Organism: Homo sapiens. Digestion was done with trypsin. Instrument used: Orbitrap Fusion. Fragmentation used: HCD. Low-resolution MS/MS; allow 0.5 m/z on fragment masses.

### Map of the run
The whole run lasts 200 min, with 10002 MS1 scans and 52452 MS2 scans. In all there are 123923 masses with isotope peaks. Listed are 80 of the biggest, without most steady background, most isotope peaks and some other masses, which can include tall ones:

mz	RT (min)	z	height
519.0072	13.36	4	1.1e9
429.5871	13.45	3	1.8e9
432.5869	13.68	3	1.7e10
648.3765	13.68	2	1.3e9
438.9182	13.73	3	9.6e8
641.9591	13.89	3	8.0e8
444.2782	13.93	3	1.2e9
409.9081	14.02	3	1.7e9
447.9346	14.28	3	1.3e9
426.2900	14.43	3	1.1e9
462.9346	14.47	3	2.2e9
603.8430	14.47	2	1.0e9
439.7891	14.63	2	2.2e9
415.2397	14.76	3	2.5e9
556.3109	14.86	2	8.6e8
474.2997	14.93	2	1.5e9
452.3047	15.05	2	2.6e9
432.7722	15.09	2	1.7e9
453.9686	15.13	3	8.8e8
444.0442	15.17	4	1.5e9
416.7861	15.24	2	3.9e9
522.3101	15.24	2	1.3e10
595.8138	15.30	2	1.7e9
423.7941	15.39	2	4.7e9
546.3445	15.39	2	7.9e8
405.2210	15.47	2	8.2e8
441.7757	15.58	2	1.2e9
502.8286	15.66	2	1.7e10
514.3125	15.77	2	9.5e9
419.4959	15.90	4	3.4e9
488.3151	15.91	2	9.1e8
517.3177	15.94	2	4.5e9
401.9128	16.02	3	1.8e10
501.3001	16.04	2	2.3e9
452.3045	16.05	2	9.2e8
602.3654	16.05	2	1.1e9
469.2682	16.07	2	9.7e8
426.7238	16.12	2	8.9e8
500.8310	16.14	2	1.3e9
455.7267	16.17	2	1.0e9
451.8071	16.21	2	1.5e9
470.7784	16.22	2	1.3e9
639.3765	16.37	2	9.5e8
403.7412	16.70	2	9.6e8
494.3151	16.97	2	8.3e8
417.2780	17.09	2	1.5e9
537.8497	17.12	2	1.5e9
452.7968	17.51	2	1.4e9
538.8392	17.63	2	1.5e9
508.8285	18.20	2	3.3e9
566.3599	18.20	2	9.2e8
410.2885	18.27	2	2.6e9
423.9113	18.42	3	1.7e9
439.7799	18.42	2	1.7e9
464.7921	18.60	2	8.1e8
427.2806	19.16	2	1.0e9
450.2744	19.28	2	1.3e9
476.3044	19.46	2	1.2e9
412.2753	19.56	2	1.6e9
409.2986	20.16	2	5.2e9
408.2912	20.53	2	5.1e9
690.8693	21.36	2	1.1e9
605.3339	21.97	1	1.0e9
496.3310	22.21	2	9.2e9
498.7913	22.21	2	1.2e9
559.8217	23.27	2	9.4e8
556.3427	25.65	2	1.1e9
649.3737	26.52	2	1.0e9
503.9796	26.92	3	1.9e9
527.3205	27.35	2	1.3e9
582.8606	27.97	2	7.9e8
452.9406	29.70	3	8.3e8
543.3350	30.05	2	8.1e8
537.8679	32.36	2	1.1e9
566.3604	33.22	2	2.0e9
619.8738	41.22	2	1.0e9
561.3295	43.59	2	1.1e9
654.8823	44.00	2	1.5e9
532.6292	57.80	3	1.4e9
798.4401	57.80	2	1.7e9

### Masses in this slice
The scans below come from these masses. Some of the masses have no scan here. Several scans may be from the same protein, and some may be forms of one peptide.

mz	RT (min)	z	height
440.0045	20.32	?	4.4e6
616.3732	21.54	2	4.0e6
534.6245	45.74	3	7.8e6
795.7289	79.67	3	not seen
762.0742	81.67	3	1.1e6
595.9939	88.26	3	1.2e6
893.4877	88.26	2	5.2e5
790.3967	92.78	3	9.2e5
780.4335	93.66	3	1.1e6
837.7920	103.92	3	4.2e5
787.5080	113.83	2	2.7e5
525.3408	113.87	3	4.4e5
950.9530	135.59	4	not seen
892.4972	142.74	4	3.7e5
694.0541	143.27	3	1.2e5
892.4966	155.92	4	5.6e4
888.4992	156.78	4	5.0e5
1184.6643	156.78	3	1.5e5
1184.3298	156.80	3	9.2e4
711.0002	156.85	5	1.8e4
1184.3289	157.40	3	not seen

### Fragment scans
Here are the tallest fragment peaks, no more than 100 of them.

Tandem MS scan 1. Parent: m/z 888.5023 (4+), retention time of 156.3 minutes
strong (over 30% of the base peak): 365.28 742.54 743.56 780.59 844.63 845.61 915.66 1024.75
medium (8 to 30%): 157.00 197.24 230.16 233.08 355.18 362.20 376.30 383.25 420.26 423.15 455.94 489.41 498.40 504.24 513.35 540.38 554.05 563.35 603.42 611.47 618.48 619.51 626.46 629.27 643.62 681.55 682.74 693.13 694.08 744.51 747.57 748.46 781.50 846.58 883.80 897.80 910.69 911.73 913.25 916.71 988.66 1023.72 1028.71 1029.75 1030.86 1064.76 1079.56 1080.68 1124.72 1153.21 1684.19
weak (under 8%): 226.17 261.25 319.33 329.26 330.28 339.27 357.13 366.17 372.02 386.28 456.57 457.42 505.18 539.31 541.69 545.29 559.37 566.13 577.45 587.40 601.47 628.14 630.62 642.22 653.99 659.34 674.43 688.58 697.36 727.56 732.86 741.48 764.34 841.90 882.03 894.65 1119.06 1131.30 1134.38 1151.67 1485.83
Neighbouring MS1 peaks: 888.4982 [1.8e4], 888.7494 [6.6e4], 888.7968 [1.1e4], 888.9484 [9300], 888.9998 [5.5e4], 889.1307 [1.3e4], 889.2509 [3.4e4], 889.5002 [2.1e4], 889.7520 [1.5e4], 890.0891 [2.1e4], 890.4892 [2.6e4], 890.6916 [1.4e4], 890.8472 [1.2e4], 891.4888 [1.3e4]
ID: (tmt)-VVSNLPAITMEEVAPVSVSDAALLAPEEIK(tmt)
P(correct): 90%
Close rivals: -
Source protein: U3 small nucleolar ribonucleoprotein protein MPP10 (MPHOSPH10, O00566)
Fragment ions:
- b1, 329.26
- y1, 376.30
- y2, 489.41
- b4-H2O, 611.47
- y3, 618.48
- y3 13C, 619.51
- b4, 629.27
- b11 2+, 693.13
- b5, 742.54
- b5 13C, 743.56
- y4, 747.57
- y4 13C, 748.46
- y5, 844.63
- y5 13C, 845.61
- b15-H2O 2+, 882.03
- b7, 910.69
- b7 13C, 911.73
- y6, 915.66
- y6 13C, 916.71
- b8, 1023.72
- b18-H2O 2+, 1024.75
- y7, 1028.71
- b9, 1124.72
- y12, 1485.83
- b14, 1684.19

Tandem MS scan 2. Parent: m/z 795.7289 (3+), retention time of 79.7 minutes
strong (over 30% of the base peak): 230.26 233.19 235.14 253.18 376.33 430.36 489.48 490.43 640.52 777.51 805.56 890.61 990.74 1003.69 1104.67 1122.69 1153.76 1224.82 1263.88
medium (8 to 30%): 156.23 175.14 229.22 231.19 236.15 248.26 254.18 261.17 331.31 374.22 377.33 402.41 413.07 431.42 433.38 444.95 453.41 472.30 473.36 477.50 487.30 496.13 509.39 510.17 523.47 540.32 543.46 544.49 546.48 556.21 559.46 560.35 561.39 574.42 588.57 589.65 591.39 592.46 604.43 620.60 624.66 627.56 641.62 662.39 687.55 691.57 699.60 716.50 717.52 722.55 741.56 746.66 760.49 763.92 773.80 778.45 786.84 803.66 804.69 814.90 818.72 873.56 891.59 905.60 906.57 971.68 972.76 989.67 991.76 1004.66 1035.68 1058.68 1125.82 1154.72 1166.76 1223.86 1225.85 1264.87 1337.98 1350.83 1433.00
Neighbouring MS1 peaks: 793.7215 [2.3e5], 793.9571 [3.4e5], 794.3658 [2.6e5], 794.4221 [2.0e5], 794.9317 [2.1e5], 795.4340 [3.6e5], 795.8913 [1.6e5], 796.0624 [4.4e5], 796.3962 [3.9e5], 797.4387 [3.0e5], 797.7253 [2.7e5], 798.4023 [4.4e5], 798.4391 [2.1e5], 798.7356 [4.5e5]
ID: (tmt)-M(ox)LNSNTESPYLIWNNSTR
P(correct): 99%
Close rivals: -
Source protein: DnaJ homolog subfamily C member 13 (DNAJC13, O75165)
Fragment ions:
- y1, 175.14
- y4, 477.50
- y5-NH3, 574.42
- y5, 591.39
- b3, 604.43
- b4, 691.57
- y6-NH3, 760.49
- y6, 777.51
- y6 13C, 778.45
- b5, 805.56
- y7-NH3, 873.56
- y7, 890.61
- y8, 1003.69
- y8 13C, 1004.66
- b7, 1035.68
- b8-H2O, 1104.67
- b8, 1122.69
- y9, 1166.76
- y10, 1263.88
- y10 13C, 1264.87
- y11, 1350.83

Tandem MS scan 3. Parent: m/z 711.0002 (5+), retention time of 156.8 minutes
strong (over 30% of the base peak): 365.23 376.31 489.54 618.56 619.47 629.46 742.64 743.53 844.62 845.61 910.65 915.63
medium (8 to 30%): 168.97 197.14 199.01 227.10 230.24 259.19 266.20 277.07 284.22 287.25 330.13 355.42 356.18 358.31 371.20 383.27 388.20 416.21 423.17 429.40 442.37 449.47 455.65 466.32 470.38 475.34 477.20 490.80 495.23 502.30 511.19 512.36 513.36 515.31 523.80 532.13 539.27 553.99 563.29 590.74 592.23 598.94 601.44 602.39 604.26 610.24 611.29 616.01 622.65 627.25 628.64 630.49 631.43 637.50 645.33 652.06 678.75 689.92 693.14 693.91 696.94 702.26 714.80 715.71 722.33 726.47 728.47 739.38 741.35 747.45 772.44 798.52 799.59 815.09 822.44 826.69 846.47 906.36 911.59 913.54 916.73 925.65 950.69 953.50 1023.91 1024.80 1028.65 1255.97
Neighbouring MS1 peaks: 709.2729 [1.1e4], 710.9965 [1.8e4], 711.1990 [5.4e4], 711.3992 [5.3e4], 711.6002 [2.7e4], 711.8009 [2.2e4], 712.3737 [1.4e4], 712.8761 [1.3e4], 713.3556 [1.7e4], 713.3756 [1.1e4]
Same neutral mass as scan 1, in a different charge state. Recurring here: that scan's b7, y1, y2, y3, y4, y5, y6 and y7.
ID: (tmt)-VVSNLPAITMEEVAPVSVSDAALLAPEEIK(tmt)
P(correct): 90%
Close rivals: -
Source protein: U3 small nucleolar ribonucleoprotein protein MPP10 (MPHOSPH10, O00566)
Fragment ions:
- y1, 376.31
- y2, 489.54
- y3-NH3 or a4, 601.44
- y3, 618.56
- b4, 629.46
- b4 13C, 630.49
- b5, 742.64
- b5 13C, 743.53
- y4, 747.45
- y5, 844.62
- b7, 910.65
- b7 13C, 911.59
- y6, 915.63
- y6 13C, 916.73
- y7, 1028.65
- b10 or y22-H2O 2+, 1255.97

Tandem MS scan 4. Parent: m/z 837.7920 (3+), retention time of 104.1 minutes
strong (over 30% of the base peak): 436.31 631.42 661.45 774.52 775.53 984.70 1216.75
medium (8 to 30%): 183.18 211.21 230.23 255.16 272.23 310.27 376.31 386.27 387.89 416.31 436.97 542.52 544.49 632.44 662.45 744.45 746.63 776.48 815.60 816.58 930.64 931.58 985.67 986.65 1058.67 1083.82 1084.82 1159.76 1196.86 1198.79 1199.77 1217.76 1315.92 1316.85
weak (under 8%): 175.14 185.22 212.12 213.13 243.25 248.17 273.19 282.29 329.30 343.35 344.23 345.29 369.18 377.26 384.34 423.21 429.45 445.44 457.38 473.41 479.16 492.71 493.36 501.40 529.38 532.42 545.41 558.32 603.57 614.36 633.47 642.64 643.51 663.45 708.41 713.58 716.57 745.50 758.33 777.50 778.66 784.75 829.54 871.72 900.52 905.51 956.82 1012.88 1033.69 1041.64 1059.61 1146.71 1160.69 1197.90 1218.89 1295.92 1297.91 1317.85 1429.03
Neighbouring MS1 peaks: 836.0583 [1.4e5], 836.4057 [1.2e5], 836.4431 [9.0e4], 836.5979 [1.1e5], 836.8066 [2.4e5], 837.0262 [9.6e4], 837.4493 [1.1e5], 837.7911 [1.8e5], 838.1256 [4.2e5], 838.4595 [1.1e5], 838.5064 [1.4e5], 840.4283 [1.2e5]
ID: (tmt)-NTSEIPLVLVGTQDAISSANPR
P(correct): 99%
Close rivals: -
Source protein: Arf-GAP with GTPase, ANK repeat and PH domain-containing protein 1 (AGAP1, Q9UPQ3)
Fragment ions:
- y1, 175.14
- y2-NH3, 255.16
- y2, 272.23
- y3, 386.27
- b5 2+, 387.89
- b6 2+, 436.31
- b2, 445.44
- y4, 457.38
- b3, 532.42
- b8 2+, 542.52
- y5, 544.49
- y5 13C, 545.41
- y6-NH3, 614.36
- y6, 631.42
- y6 13C, 632.44
- b4, 661.45
- b4 13C, 662.45
- y7, 744.45
- y7 13C, 745.50
- b5, 774.52
- b5 13C, 775.53
- y8, 815.60
- y8 13C, 816.58
- b6, 871.72
- y9, 930.64
- y9 13C, 931.58
- b7 or b17 2+, 984.70
- y10-NH3, 1041.64
- y10, 1058.67
- y10 13C, 1059.61
- b8, 1083.82
- y11, 1159.76
- y11 13C, 1160.69
- b9, 1196.86
- b9 13C, 1197.90
- y12, 1216.75
- y12 13C, 1217.76
- b10, 1295.92
- y13, 1315.92
- y13 13C, 1316.85

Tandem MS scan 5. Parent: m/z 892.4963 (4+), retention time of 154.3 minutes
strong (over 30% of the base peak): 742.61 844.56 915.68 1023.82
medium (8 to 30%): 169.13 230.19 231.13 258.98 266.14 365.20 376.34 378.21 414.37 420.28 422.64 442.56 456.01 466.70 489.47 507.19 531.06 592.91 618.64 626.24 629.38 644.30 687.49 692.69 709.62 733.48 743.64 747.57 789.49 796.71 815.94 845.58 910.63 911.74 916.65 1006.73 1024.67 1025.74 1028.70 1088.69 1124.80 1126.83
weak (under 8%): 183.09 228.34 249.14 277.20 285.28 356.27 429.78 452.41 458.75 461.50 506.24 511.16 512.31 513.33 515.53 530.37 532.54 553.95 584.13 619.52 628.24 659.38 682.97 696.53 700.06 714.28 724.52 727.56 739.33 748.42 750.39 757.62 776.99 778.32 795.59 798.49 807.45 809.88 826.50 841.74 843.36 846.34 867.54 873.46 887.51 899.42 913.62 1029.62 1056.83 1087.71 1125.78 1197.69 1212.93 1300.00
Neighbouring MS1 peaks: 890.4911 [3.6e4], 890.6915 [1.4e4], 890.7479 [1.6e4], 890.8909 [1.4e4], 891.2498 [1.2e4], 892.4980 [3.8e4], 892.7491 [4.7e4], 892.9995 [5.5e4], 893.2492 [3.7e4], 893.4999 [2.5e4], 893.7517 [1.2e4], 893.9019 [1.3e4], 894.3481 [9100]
Compared with scan 1, this peptide measures about 15.98 Da heavier. Shared peaks include scan 1's b9, y1, y2, y3, y4, y5, y6 and y7.
ID: (tmt)-VVSNLPAITM(ox)EEVAPVSVSDAALLAPEEIK(tmt)
P(correct): 98%
Close rivals: -
Source protein: U3 small nucleolar ribonucleoprotein protein MPP10 (MPHOSPH10, O00566)
Fragment ions:
- y1, 376.34
- b7 2+, 456.01
- y2, 489.47
- b3, 515.53
- y3, 618.64
- y3 13C, 619.52
- b4, 629.38
- y11 2+, 700.06
- b5-H2O, 724.52
- b5, 742.61
- b5 13C, 743.64
- y4, 747.57
- y4 13C, 748.42
- y5, 844.56
- y5 13C, 845.58
- b7, 910.63
- y6, 915.68
- y6 13C, 916.65
- b8-NH3, 1006.73
- b8, 1023.82
- b8 13C, 1024.67
- y7, 1028.70
- y7 13C, 1029.62
- b9, 1124.80
- b9 13C, 1125.78
- y9, 1212.93

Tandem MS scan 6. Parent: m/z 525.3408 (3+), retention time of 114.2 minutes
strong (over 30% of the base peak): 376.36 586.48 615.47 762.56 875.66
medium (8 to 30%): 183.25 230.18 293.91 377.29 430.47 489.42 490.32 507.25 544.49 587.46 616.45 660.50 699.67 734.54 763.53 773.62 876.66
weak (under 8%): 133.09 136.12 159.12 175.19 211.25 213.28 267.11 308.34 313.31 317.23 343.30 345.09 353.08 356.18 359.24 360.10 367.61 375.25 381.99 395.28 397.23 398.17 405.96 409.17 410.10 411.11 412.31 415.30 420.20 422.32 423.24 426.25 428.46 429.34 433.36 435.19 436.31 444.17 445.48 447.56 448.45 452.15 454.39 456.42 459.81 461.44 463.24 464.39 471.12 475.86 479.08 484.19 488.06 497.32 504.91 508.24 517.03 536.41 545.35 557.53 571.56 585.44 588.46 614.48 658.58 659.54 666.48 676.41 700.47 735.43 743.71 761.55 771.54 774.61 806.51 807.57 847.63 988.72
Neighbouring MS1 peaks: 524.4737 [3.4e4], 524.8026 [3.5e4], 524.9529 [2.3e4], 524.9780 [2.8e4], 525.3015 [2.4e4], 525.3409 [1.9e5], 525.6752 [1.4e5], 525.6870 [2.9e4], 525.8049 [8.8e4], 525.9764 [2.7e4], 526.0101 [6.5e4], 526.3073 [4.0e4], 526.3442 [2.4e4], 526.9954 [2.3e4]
ID: (tmt)-SLNAFLLPIK(tmt)
P(correct): 99%
Close rivals: -
Source protein: GMP synthase [glutamine-hydrolyzing] (GMPS, P49915)
Fragment ions:
- y3 2+, 293.91
- b1, 317.23
- y1, 376.36
- y1 13C, 377.29
- b2, 430.47
- y2, 489.42
- y2 13C, 490.32
- b3, 544.49
- b3 13C, 545.35
- y3, 586.48
- y3 13C, 587.46
- b4, 615.47
- b4 13C, 616.45
- y4, 699.67
- y4 13C, 700.47
- a5, 734.54
- b5, 762.56
- b5 13C, 763.53
- b6, 875.66
- b6 13C, 876.66
- b7, 988.72

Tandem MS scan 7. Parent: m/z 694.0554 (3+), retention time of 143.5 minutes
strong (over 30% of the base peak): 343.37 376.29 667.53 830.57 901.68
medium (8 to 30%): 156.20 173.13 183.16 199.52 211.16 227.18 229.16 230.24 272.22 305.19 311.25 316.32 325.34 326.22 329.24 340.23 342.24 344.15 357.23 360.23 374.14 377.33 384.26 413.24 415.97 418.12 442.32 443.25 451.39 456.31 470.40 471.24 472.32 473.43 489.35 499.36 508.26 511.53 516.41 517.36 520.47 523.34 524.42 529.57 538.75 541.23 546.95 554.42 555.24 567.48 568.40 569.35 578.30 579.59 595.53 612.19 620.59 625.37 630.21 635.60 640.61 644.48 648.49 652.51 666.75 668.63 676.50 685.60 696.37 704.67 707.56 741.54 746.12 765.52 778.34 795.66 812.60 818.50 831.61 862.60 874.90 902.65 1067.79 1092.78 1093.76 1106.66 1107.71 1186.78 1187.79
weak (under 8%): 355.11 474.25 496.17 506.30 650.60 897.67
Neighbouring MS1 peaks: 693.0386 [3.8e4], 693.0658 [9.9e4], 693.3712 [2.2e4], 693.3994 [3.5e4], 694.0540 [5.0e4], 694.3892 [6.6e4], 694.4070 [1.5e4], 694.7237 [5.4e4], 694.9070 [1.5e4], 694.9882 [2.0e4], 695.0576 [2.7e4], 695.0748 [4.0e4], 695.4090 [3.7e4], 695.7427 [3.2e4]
ID: (tmt)-IPNIYAIGDVVAGPMLAH
P(correct): 99%
Close rivals: -
Source protein: Dihydrolipoyl dehydrogenase, mitochondrial (DLD, P09622)
Fragment ions:
- y1, 156.20
- y2, 227.18
- y3, 340.23
- b1, 343.37
- y10-H2O 2+, 496.17
- b3, 554.42
- y5, 568.40
- y6, 625.37
- b4-NH3, 650.60
- b4, 667.53
- b4 13C, 668.63
- y7, 696.37
- y14 2+, 707.56
- b5, 830.57
- b5 13C, 831.61
- b6, 901.68
- b6 13C, 902.65
- b9, 1186.78

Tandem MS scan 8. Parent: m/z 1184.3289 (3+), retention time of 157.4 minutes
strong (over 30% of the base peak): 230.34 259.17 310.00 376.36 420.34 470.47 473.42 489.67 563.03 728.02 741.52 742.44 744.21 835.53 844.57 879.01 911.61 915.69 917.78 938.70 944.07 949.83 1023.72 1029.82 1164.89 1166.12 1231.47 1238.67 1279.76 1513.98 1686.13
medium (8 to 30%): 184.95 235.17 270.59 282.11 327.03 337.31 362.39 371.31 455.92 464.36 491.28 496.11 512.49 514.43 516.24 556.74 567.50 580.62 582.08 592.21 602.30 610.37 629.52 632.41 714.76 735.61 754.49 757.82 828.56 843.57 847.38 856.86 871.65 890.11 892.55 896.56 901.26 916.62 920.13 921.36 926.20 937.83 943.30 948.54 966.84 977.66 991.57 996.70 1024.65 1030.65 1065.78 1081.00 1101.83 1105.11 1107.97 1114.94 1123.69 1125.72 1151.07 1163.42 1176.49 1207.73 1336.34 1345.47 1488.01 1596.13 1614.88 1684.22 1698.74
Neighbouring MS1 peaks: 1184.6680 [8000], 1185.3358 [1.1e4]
Same neutral mass as scan 3, in a different charge state. Shared peaks include that scan's b4, b5, y1, y5 and y6.
ID: (tmt)-VVSNLPAITMEEVAPVSVSDAALLAPEEIK(tmt)
P(correct): 90%
Close rivals: -
Source protein: U3 small nucleolar ribonucleoprotein protein MPP10 (MPHOSPH10, O00566)
Fragment ions:
- y3 2+, 310.00
- y1, 376.36
- b4, 629.52
- b5, 742.44
- y5, 844.57
- b7-H2O, 892.55
- y6, 915.69
- y6 13C, 916.62
- b8, 1023.72
- b8 13C, 1024.65
- b20-H2O 2+, 1125.72
- b25-H2O 2+, 1345.47
- b12, 1513.98

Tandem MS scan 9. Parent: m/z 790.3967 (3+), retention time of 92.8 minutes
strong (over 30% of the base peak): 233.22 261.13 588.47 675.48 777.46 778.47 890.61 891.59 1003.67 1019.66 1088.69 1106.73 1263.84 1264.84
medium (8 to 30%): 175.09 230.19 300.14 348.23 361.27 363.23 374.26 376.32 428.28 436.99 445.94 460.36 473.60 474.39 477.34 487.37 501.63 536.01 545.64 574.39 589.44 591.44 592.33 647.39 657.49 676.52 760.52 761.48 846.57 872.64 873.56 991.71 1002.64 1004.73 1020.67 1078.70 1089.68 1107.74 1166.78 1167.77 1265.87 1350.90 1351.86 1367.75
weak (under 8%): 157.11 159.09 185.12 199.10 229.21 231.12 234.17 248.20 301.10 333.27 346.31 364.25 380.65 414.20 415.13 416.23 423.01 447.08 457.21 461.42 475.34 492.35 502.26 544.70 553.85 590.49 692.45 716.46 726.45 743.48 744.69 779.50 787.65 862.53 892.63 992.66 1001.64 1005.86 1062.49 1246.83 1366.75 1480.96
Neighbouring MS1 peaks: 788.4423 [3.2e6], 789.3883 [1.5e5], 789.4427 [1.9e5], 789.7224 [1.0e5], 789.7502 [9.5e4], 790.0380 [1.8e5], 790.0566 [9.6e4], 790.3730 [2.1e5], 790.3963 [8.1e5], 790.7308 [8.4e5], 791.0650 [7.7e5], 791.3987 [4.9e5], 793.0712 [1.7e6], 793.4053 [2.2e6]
Against scan 2, this peptide measures about 16.00 Da lighter. The peaks in common include scan 2's y4, y5, y6, y8, y9, y10 and y11. Shifted by that mass: scan 2's b3 to 588.47, b4 to 675.48, b7 to 1019.66, b8 to 1106.73.
ID: (tmt)-MLNSNTESPYLIWNNSTR
P(correct): 99%
Close rivals: -
Source protein: DnaJ homolog subfamily C member 13 (DNAJC13, O75165)
Fragment ions:
- immonium W, 159.09
- a1, 333.27
- y3-NH3, 346.31
- b1, 361.27
- y3, 363.23
- y7 2+ or b6 2+, 445.94
- y4-NH3, 460.36
- b2, 474.39
- b2 13C, 475.34
- y4, 477.34
- y5-NH3, 574.39
- b3, 588.47
- b3 13C, 589.44
- y5, 591.44
- y5 13C, 592.33
- b4-H2O, 657.49
- b4, 675.48
- b4 13C, 676.52
- y6-NH3, 760.52
- y6, 777.46
- y6 13C, 778.47
- b6-H2O or y7-H2O, 872.64
- b6-NH3 or y7-NH3, 873.56
- y7 or b6, 890.61
- b7-H2O, 1001.64
- b7-NH3, 1002.64
- y8, 1003.67
- y8 13C, 1004.73
- b7, 1019.66
- b7 13C, 1020.67
- a8, 1078.70
- b8-H2O, 1088.69
- b8, 1106.73
- b8 13C, 1107.74
- y9, 1166.78
- y9 13C, 1167.77
- y10, 1263.84
- y10 13C, 1264.84
- y11, 1350.90
- y11 13C, 1351.86
- b10, 1366.75

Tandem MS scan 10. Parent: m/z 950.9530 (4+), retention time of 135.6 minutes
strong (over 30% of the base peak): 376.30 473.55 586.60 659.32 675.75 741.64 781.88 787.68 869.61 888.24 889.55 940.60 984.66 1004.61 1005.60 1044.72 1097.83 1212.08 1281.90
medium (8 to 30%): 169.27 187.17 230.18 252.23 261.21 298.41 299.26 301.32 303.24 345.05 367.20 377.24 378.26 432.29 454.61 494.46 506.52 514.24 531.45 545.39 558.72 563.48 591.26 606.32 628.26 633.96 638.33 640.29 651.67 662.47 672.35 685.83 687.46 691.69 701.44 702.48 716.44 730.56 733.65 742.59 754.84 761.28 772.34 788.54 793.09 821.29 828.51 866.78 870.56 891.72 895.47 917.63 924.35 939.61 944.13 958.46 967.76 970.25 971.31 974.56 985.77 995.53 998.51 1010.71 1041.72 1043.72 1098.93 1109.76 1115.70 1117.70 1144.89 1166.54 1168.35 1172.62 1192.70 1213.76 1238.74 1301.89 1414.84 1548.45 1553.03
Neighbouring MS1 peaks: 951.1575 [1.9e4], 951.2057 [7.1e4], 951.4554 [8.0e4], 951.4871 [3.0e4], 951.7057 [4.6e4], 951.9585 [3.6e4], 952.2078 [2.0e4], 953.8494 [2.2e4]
ID: (tmt)-M(ox)PGQTEDPAELMLENYDTM(ox)YLLDQPVLEQR
P(correct): 55%
Close rivals: (tmt)-M(ox)PGQTEDPAELM(ox)LENYDTMYLLDQPVLEQR (45%)
Source protein: Ribosomal biogenesis protein LAS1L (LAS1L, Q9Y4W2)
Fragment ions for the leading candidate:
- y2, 303.24
- y3, 432.29
- b3, 531.45
- y4, 545.39
- b4, 659.32
- y11 2+, 687.46
- y6, 741.64
- y6 13C, 742.59
- y7, 869.61
- y7 13C, 870.56
- b6, 889.55
- y8, 984.66
- y8 13C, 985.77
- b7, 1004.61
- y9, 1097.83
- y9 13C, 1098.93
- b9, 1172.62
- b11, 1414.84

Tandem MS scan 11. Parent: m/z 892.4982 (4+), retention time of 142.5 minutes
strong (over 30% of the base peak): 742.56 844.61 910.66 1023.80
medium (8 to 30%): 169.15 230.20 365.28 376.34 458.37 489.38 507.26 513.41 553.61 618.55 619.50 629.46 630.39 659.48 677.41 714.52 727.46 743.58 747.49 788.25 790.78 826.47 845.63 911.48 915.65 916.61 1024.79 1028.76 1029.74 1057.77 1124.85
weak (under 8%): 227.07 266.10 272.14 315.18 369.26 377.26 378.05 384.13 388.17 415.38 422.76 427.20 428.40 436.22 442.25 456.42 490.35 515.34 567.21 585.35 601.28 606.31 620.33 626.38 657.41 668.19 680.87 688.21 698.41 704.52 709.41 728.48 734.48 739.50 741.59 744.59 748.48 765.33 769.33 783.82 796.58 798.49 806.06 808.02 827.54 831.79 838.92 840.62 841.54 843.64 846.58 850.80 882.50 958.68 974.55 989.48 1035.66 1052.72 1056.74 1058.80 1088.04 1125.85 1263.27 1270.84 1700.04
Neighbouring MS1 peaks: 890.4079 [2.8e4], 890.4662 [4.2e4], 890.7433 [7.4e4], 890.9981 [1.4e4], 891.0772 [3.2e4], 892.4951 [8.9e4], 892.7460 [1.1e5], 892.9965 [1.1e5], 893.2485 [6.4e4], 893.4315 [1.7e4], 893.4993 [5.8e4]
Same precursor as scan 5, but 12 min earlier. Recurring here: that scan's b9, y1, y2, y3, y4, y5, y6 and y7.
ID: (tmt)-VVSNLPAITM(ox)EEVAPVSVSDAALLAPEEIK(tmt)
P(correct): 99%
Close rivals: -
Source protein: U3 small nucleolar ribonucleoprotein protein MPP10 (MPHOSPH10, O00566)
Fragment ions:
- y1, 376.34
- y1 13C, 377.26
- b2, 428.40
- y6 2+, 458.37
- y2, 489.38
- y2 13C, 490.35
- y3, 618.55
- y3 13C, 619.50
- b4, 629.46
- b4 13C, 630.39
- a5, 714.52
- b5, 742.56
- b5 13C, 743.58
- y4, 747.49
- y4 13C, 748.48
- y5, 844.61
- y5 13C, 845.63
- b7, 910.66
- b7 13C, 911.48
- y6, 915.65
- y6 13C, 916.61
- b8, 1023.80
- b8 13C, 1024.79
- y7, 1028.76
- y7 13C, 1029.74
- b9, 1124.85
- b9 13C, 1125.85
- b14, 1700.04

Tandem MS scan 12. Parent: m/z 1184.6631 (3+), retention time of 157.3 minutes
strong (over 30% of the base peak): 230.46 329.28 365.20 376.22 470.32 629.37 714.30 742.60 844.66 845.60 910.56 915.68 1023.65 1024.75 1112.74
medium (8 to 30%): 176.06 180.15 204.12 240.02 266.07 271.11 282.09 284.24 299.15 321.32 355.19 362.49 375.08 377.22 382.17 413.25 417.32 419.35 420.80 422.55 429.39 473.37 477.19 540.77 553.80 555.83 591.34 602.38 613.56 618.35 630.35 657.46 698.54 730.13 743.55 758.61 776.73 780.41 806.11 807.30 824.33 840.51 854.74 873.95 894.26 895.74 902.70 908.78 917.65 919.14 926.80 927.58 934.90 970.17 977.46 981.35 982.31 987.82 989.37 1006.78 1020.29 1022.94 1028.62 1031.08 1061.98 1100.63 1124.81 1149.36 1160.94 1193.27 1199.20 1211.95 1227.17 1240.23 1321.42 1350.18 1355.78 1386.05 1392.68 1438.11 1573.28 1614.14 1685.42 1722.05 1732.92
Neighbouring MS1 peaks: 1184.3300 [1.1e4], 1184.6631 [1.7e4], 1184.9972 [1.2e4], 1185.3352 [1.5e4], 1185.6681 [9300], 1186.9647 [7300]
ID: (tmt)-VVSNLPAITMEEVAPVSVSDAALLAPEEIK(tmt) with an M+1 precursor
P(correct): 90%
Close rivals: -
Source protein: U3 small nucleolar ribonucleoprotein protein MPP10 (MPHOSPH10, O00566)
Fragment ions:
- b1, 329.28
- y1, 376.22
- y1 13C, 377.22
- y3, 618.35
- b4, 629.37
- b4 13C, 630.35
- b5, 742.60
- b5 13C, 743.55
- y5, 844.66
- b7, 910.56
- y6, 915.68
- y17 2+, 970.17
- b8, 1023.65
- b8 13C, 1024.75
- y7, 1028.62
- y23 2+, 1321.42

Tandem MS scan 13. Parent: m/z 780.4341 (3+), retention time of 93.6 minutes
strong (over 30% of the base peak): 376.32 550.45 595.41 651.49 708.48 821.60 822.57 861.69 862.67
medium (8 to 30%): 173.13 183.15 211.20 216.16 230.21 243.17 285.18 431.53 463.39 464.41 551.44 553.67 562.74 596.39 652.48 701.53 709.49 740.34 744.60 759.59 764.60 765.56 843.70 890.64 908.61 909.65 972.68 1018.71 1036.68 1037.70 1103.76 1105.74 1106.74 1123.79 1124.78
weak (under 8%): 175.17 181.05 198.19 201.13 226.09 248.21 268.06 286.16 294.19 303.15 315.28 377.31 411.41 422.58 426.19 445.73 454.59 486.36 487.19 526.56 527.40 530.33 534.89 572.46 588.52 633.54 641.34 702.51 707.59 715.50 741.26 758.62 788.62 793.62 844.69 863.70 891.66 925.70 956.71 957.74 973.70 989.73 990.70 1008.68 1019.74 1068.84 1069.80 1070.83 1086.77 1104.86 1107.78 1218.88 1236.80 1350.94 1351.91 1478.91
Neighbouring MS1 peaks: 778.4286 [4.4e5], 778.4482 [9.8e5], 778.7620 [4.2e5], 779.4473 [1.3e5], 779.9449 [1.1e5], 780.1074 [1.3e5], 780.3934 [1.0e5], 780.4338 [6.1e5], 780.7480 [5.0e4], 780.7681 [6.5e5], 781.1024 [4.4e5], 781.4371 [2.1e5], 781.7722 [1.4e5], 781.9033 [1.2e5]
ID: (tmt)-YSDLLSQSLNQPLTSSK(tmt)
P(correct): 99%
Close rivals: -
Source protein: Helicase SRCAP (SRCAP, Q6ZRS2)
Fragment ions:
- y1, 376.32
- y1 13C, 377.31
- y6 2+, 431.53
- y2, 463.39
- y2 13C, 464.41
- y3, 550.45
- y3 13C, 551.44
- b8-H2O 2+, 553.67
- b8 2+, 562.74
- b3, 595.41
- b3 13C, 596.39
- y4-H2O, 633.54
- y4, 651.49
- b4, 708.48
- b4 13C, 709.49
- b11 2+, 740.34
- y5, 764.60
- y5 13C, 765.56
- b12 2+, 788.62
- a5, 793.62
- b5, 821.60
- b5 13C, 822.57
- y6-H2O, 843.70
- y6, 861.69
- y6 13C, 862.67
- b6-H2O, 890.64
- b6-H2O 13C, 891.66
- b6, 908.61
- b6 13C, 909.65
- y7-NH3, 972.68
- y7, 989.73
- a7, 1008.68
- b7-H2O, 1018.71
- b7-H2O 13C, 1019.74
- b7, 1036.68
- b7 13C, 1037.70
- y8, 1103.76
- y8 13C, 1104.86
- b8-H2O, 1105.74
- b8-H2O 13C, 1106.74
- b8, 1123.79
- b8 13C, 1124.78
- b9, 1236.80
- b10, 1350.94
- b10 13C, 1351.91
- b11, 1478.91

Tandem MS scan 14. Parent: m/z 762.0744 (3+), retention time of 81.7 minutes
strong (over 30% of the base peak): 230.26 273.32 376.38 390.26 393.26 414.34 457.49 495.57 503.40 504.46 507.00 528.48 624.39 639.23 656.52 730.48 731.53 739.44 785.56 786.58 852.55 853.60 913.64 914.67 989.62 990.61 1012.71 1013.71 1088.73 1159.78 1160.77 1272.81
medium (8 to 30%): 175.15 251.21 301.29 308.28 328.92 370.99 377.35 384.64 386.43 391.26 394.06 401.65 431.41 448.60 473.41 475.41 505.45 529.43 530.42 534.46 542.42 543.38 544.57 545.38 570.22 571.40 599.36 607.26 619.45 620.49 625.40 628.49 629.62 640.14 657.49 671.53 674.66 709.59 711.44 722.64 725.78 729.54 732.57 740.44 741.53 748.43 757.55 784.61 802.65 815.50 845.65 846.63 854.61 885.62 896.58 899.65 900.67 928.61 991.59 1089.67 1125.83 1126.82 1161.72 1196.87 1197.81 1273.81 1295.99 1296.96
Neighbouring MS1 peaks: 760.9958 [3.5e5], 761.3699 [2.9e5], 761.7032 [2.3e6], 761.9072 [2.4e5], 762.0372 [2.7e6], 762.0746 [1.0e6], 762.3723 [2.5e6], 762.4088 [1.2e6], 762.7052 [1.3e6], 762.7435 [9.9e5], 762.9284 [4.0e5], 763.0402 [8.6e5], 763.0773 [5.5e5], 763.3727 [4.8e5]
ID: (tmt)-ALNQEQVIAVHIDNGFMR
P(correct): 99%
Close rivals: -
Source protein: GMP synthase [glutamine-hydrolyzing] (GMPS, P49915)
Fragment ions:
- y1, 175.15
- a1, 273.32
- b1, 301.29
- a2, 386.43
- b2, 414.34
- y8 2+, 495.57
- b3, 528.48
- b3 13C, 529.43
- y5, 624.39
- y5 13C, 625.40
- b4, 656.52
- b4 13C, 657.49
- y6, 739.44
- y6 13C, 740.44
- a5, 757.55
- b5, 785.56
- b5 13C, 786.58
- y7, 852.55
- y7 13C, 853.60
- a6, 885.62
- b6-NH3, 896.58
- b6, 913.64
- b6 13C, 914.67
- y8, 989.62
- y8 13C, 990.61
- b7, 1012.71
- b7 13C, 1013.71
- y9, 1088.73
- y9 13C, 1089.67
- b8, 1125.83
- b8 13C, 1126.82
- y10, 1159.78
- y10 13C, 1160.77
- b9, 1196.87
- b9 13C, 1197.81
- y11, 1272.81
- y11 13C, 1273.81
- b10, 1295.99
- b10 13C, 1296.96

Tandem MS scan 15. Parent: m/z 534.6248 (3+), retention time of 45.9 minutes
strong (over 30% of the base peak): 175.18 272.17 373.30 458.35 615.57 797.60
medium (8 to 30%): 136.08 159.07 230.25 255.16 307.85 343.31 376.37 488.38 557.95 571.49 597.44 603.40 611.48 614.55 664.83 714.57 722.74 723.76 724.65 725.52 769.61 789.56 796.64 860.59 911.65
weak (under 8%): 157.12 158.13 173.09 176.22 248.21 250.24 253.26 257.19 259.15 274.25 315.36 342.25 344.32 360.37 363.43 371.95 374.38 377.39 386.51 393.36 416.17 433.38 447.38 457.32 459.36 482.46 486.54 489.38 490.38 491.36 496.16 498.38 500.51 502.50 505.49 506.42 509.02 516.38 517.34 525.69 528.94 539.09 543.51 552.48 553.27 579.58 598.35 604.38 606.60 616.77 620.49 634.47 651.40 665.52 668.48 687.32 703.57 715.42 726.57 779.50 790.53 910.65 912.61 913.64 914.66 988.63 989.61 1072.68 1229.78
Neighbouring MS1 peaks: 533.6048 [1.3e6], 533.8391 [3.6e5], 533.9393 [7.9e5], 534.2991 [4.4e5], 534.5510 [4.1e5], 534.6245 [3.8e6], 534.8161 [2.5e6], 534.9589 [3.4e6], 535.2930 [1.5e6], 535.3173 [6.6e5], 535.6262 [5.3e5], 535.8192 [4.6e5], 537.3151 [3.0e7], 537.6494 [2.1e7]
ID: (tmt)-IRDQAWDDVVR
P(correct): 99%
Close rivals: -
Source protein: U3 small nucleolar ribonucleoprotein protein MPP10 (MPHOSPH10, O00566)
Fragment ions:
- y1-NH3, 158.13
- immonium W, 159.07
- y1, 175.18
- y2-NH3, 257.19
- y2, 274.25
- b3 2+, 307.85
- a1, 315.36
- b1, 343.31
- y3, 373.30
- y3 13C, 374.38
- y4, 488.38
- y4 13C, 489.38
- y9 2+, 552.48
- b7 2+, 557.95
- b3-NH3, 597.44
- b3-NH3 13C, 598.35
- y5, 603.40
- y5 13C, 604.38
- b3, 614.55
- b8 2+, 615.57
- b9 2+, 664.83
- b10 2+ or a4, 714.57
- b4-NH3, 725.52
- b4-NH3 13C, 726.57
- y6, 789.56
- y6 13C, 790.53
- y7, 860.59
- y8, 988.63
- y8 13C, 989.61
- b8, 1229.78

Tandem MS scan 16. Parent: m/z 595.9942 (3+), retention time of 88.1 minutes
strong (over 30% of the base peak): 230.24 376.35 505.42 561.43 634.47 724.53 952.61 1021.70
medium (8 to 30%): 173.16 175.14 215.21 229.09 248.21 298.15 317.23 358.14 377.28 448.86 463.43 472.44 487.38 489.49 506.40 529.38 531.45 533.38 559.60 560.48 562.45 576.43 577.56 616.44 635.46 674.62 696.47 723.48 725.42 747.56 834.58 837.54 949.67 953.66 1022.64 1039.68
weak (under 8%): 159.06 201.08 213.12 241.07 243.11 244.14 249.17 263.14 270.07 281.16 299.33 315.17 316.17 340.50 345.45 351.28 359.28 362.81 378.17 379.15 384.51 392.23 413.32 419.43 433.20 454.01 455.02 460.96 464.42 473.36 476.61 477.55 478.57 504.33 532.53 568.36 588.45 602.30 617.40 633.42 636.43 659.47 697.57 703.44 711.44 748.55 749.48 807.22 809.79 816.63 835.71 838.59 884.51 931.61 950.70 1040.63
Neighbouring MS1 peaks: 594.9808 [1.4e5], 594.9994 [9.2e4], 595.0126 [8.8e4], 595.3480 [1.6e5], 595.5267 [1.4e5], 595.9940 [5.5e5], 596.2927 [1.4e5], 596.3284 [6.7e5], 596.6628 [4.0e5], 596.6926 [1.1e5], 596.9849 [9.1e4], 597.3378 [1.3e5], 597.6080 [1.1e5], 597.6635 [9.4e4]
ID: (tmt)-SPFYLDSLEEK(tmt)
P(correct): 99%
Close rivals: -
Source protein: Helicase SRCAP (SRCAP, Q6ZRS2)
Fragment ions:
- b1, 317.23
- y1, 376.35
- y1 13C, 377.28
- y2-H2O, 487.38
- y2, 505.42
- y2 13C, 506.40
- a3, 533.38
- b3, 561.43
- b3 13C, 562.45
- y3-H2O, 616.44
- y3, 634.47
- y3 13C, 635.46
- a4, 696.47
- b4, 724.53
- b4 13C, 725.42
- y4, 747.56
- y4 13C, 748.55
- y5, 834.58
- y5 13C, 835.71
- b5, 837.54
- b5 13C, 838.59
- y6, 949.67
- y6 13C, 950.70
- b6, 952.61
- b6 13C, 953.66
- b7, 1039.68
- b7 13C, 1040.63

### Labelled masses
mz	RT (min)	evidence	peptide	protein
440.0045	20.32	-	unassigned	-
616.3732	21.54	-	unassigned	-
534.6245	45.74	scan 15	(tmt)-IRDQAWDDVVR	MPHOSPH10
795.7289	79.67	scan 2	(tmt)-M(ox)LNSNTESPYLIWNNSTR	DNAJC13
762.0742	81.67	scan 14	(tmt)-ALNQEQVIAVHIDNGFMR	GMPS
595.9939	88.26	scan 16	(tmt)-SPFYLDSLEEK(tmt)	SRCAP
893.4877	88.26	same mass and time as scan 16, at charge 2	(tmt)-SPFYLDSLEEK(tmt)	SRCAP
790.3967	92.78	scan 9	(tmt)-MLNSNTESPYLIWNNSTR	DNAJC13
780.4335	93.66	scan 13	(tmt)-YSDLLSQSLNQPLTSSK(tmt)	SRCAP
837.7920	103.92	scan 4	(tmt)-NTSEIPLVLVGTQDAISSANPR	AGAP1
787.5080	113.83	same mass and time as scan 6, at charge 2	(tmt)-SLNAFLLPIK(tmt)	GMPS
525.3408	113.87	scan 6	(tmt)-SLNAFLLPIK(tmt)	GMPS
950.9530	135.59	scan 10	(tmt)-M(ox)PGQTEDPAELMLENYDTM(ox)YLLDQPVLEQR (site uncertain)	LAS1L
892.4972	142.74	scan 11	(tmt)-VVSNLPAITM(ox)EEVAPVSVSDAALLAPEEIK(tmt)	MPHOSPH10
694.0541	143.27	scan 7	(tmt)-IPNIYAIGDVVAGPMLAH	DLD
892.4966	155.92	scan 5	(tmt)-VVSNLPAITM(ox)EEVAPVSVSDAALLAPEEIK(tmt)	MPHOSPH10
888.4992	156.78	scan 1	(tmt)-VVSNLPAITMEEVAPVSVSDAALLAPEEIK(tmt)	MPHOSPH10
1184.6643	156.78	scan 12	(tmt)-VVSNLPAITMEEVAPVSVSDAALLAPEEIK(tmt) with an M+1 precursor	MPHOSPH10
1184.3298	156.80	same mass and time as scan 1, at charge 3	(tmt)-VVSNLPAITMEEVAPVSVSDAALLAPEEIK(tmt)	MPHOSPH10
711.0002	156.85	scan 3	(tmt)-VVSNLPAITMEEVAPVSVSDAALLAPEEIK(tmt)	MPHOSPH10
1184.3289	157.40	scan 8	(tmt)-VVSNLPAITMEEVAPVSVSDAALLAPEEIK(tmt)	MPHOSPH10

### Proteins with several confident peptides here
- Scans 1, 3, 5, 8, 11, 12 and 15: 2 peptides of U3 small nucleolar ribonucleoprotein protein MPP10 (MPHOSPH10, O00566). These scans cover residues 433-443 and 526-555 of its 681 residues.
- Scans 6 and 14: 2 peptides of GMP synthase [glutamine-hydrolyzing] (GMPS, P49915). These scans cover residues 259-276 and 506-515 of its 693 residues.
- Scans 13 and 16: 2 peptides of Helicase SRCAP (SRCAP, Q6ZRS2). These scans cover residues 243-259 and 1882-1892 of its 3230 residues.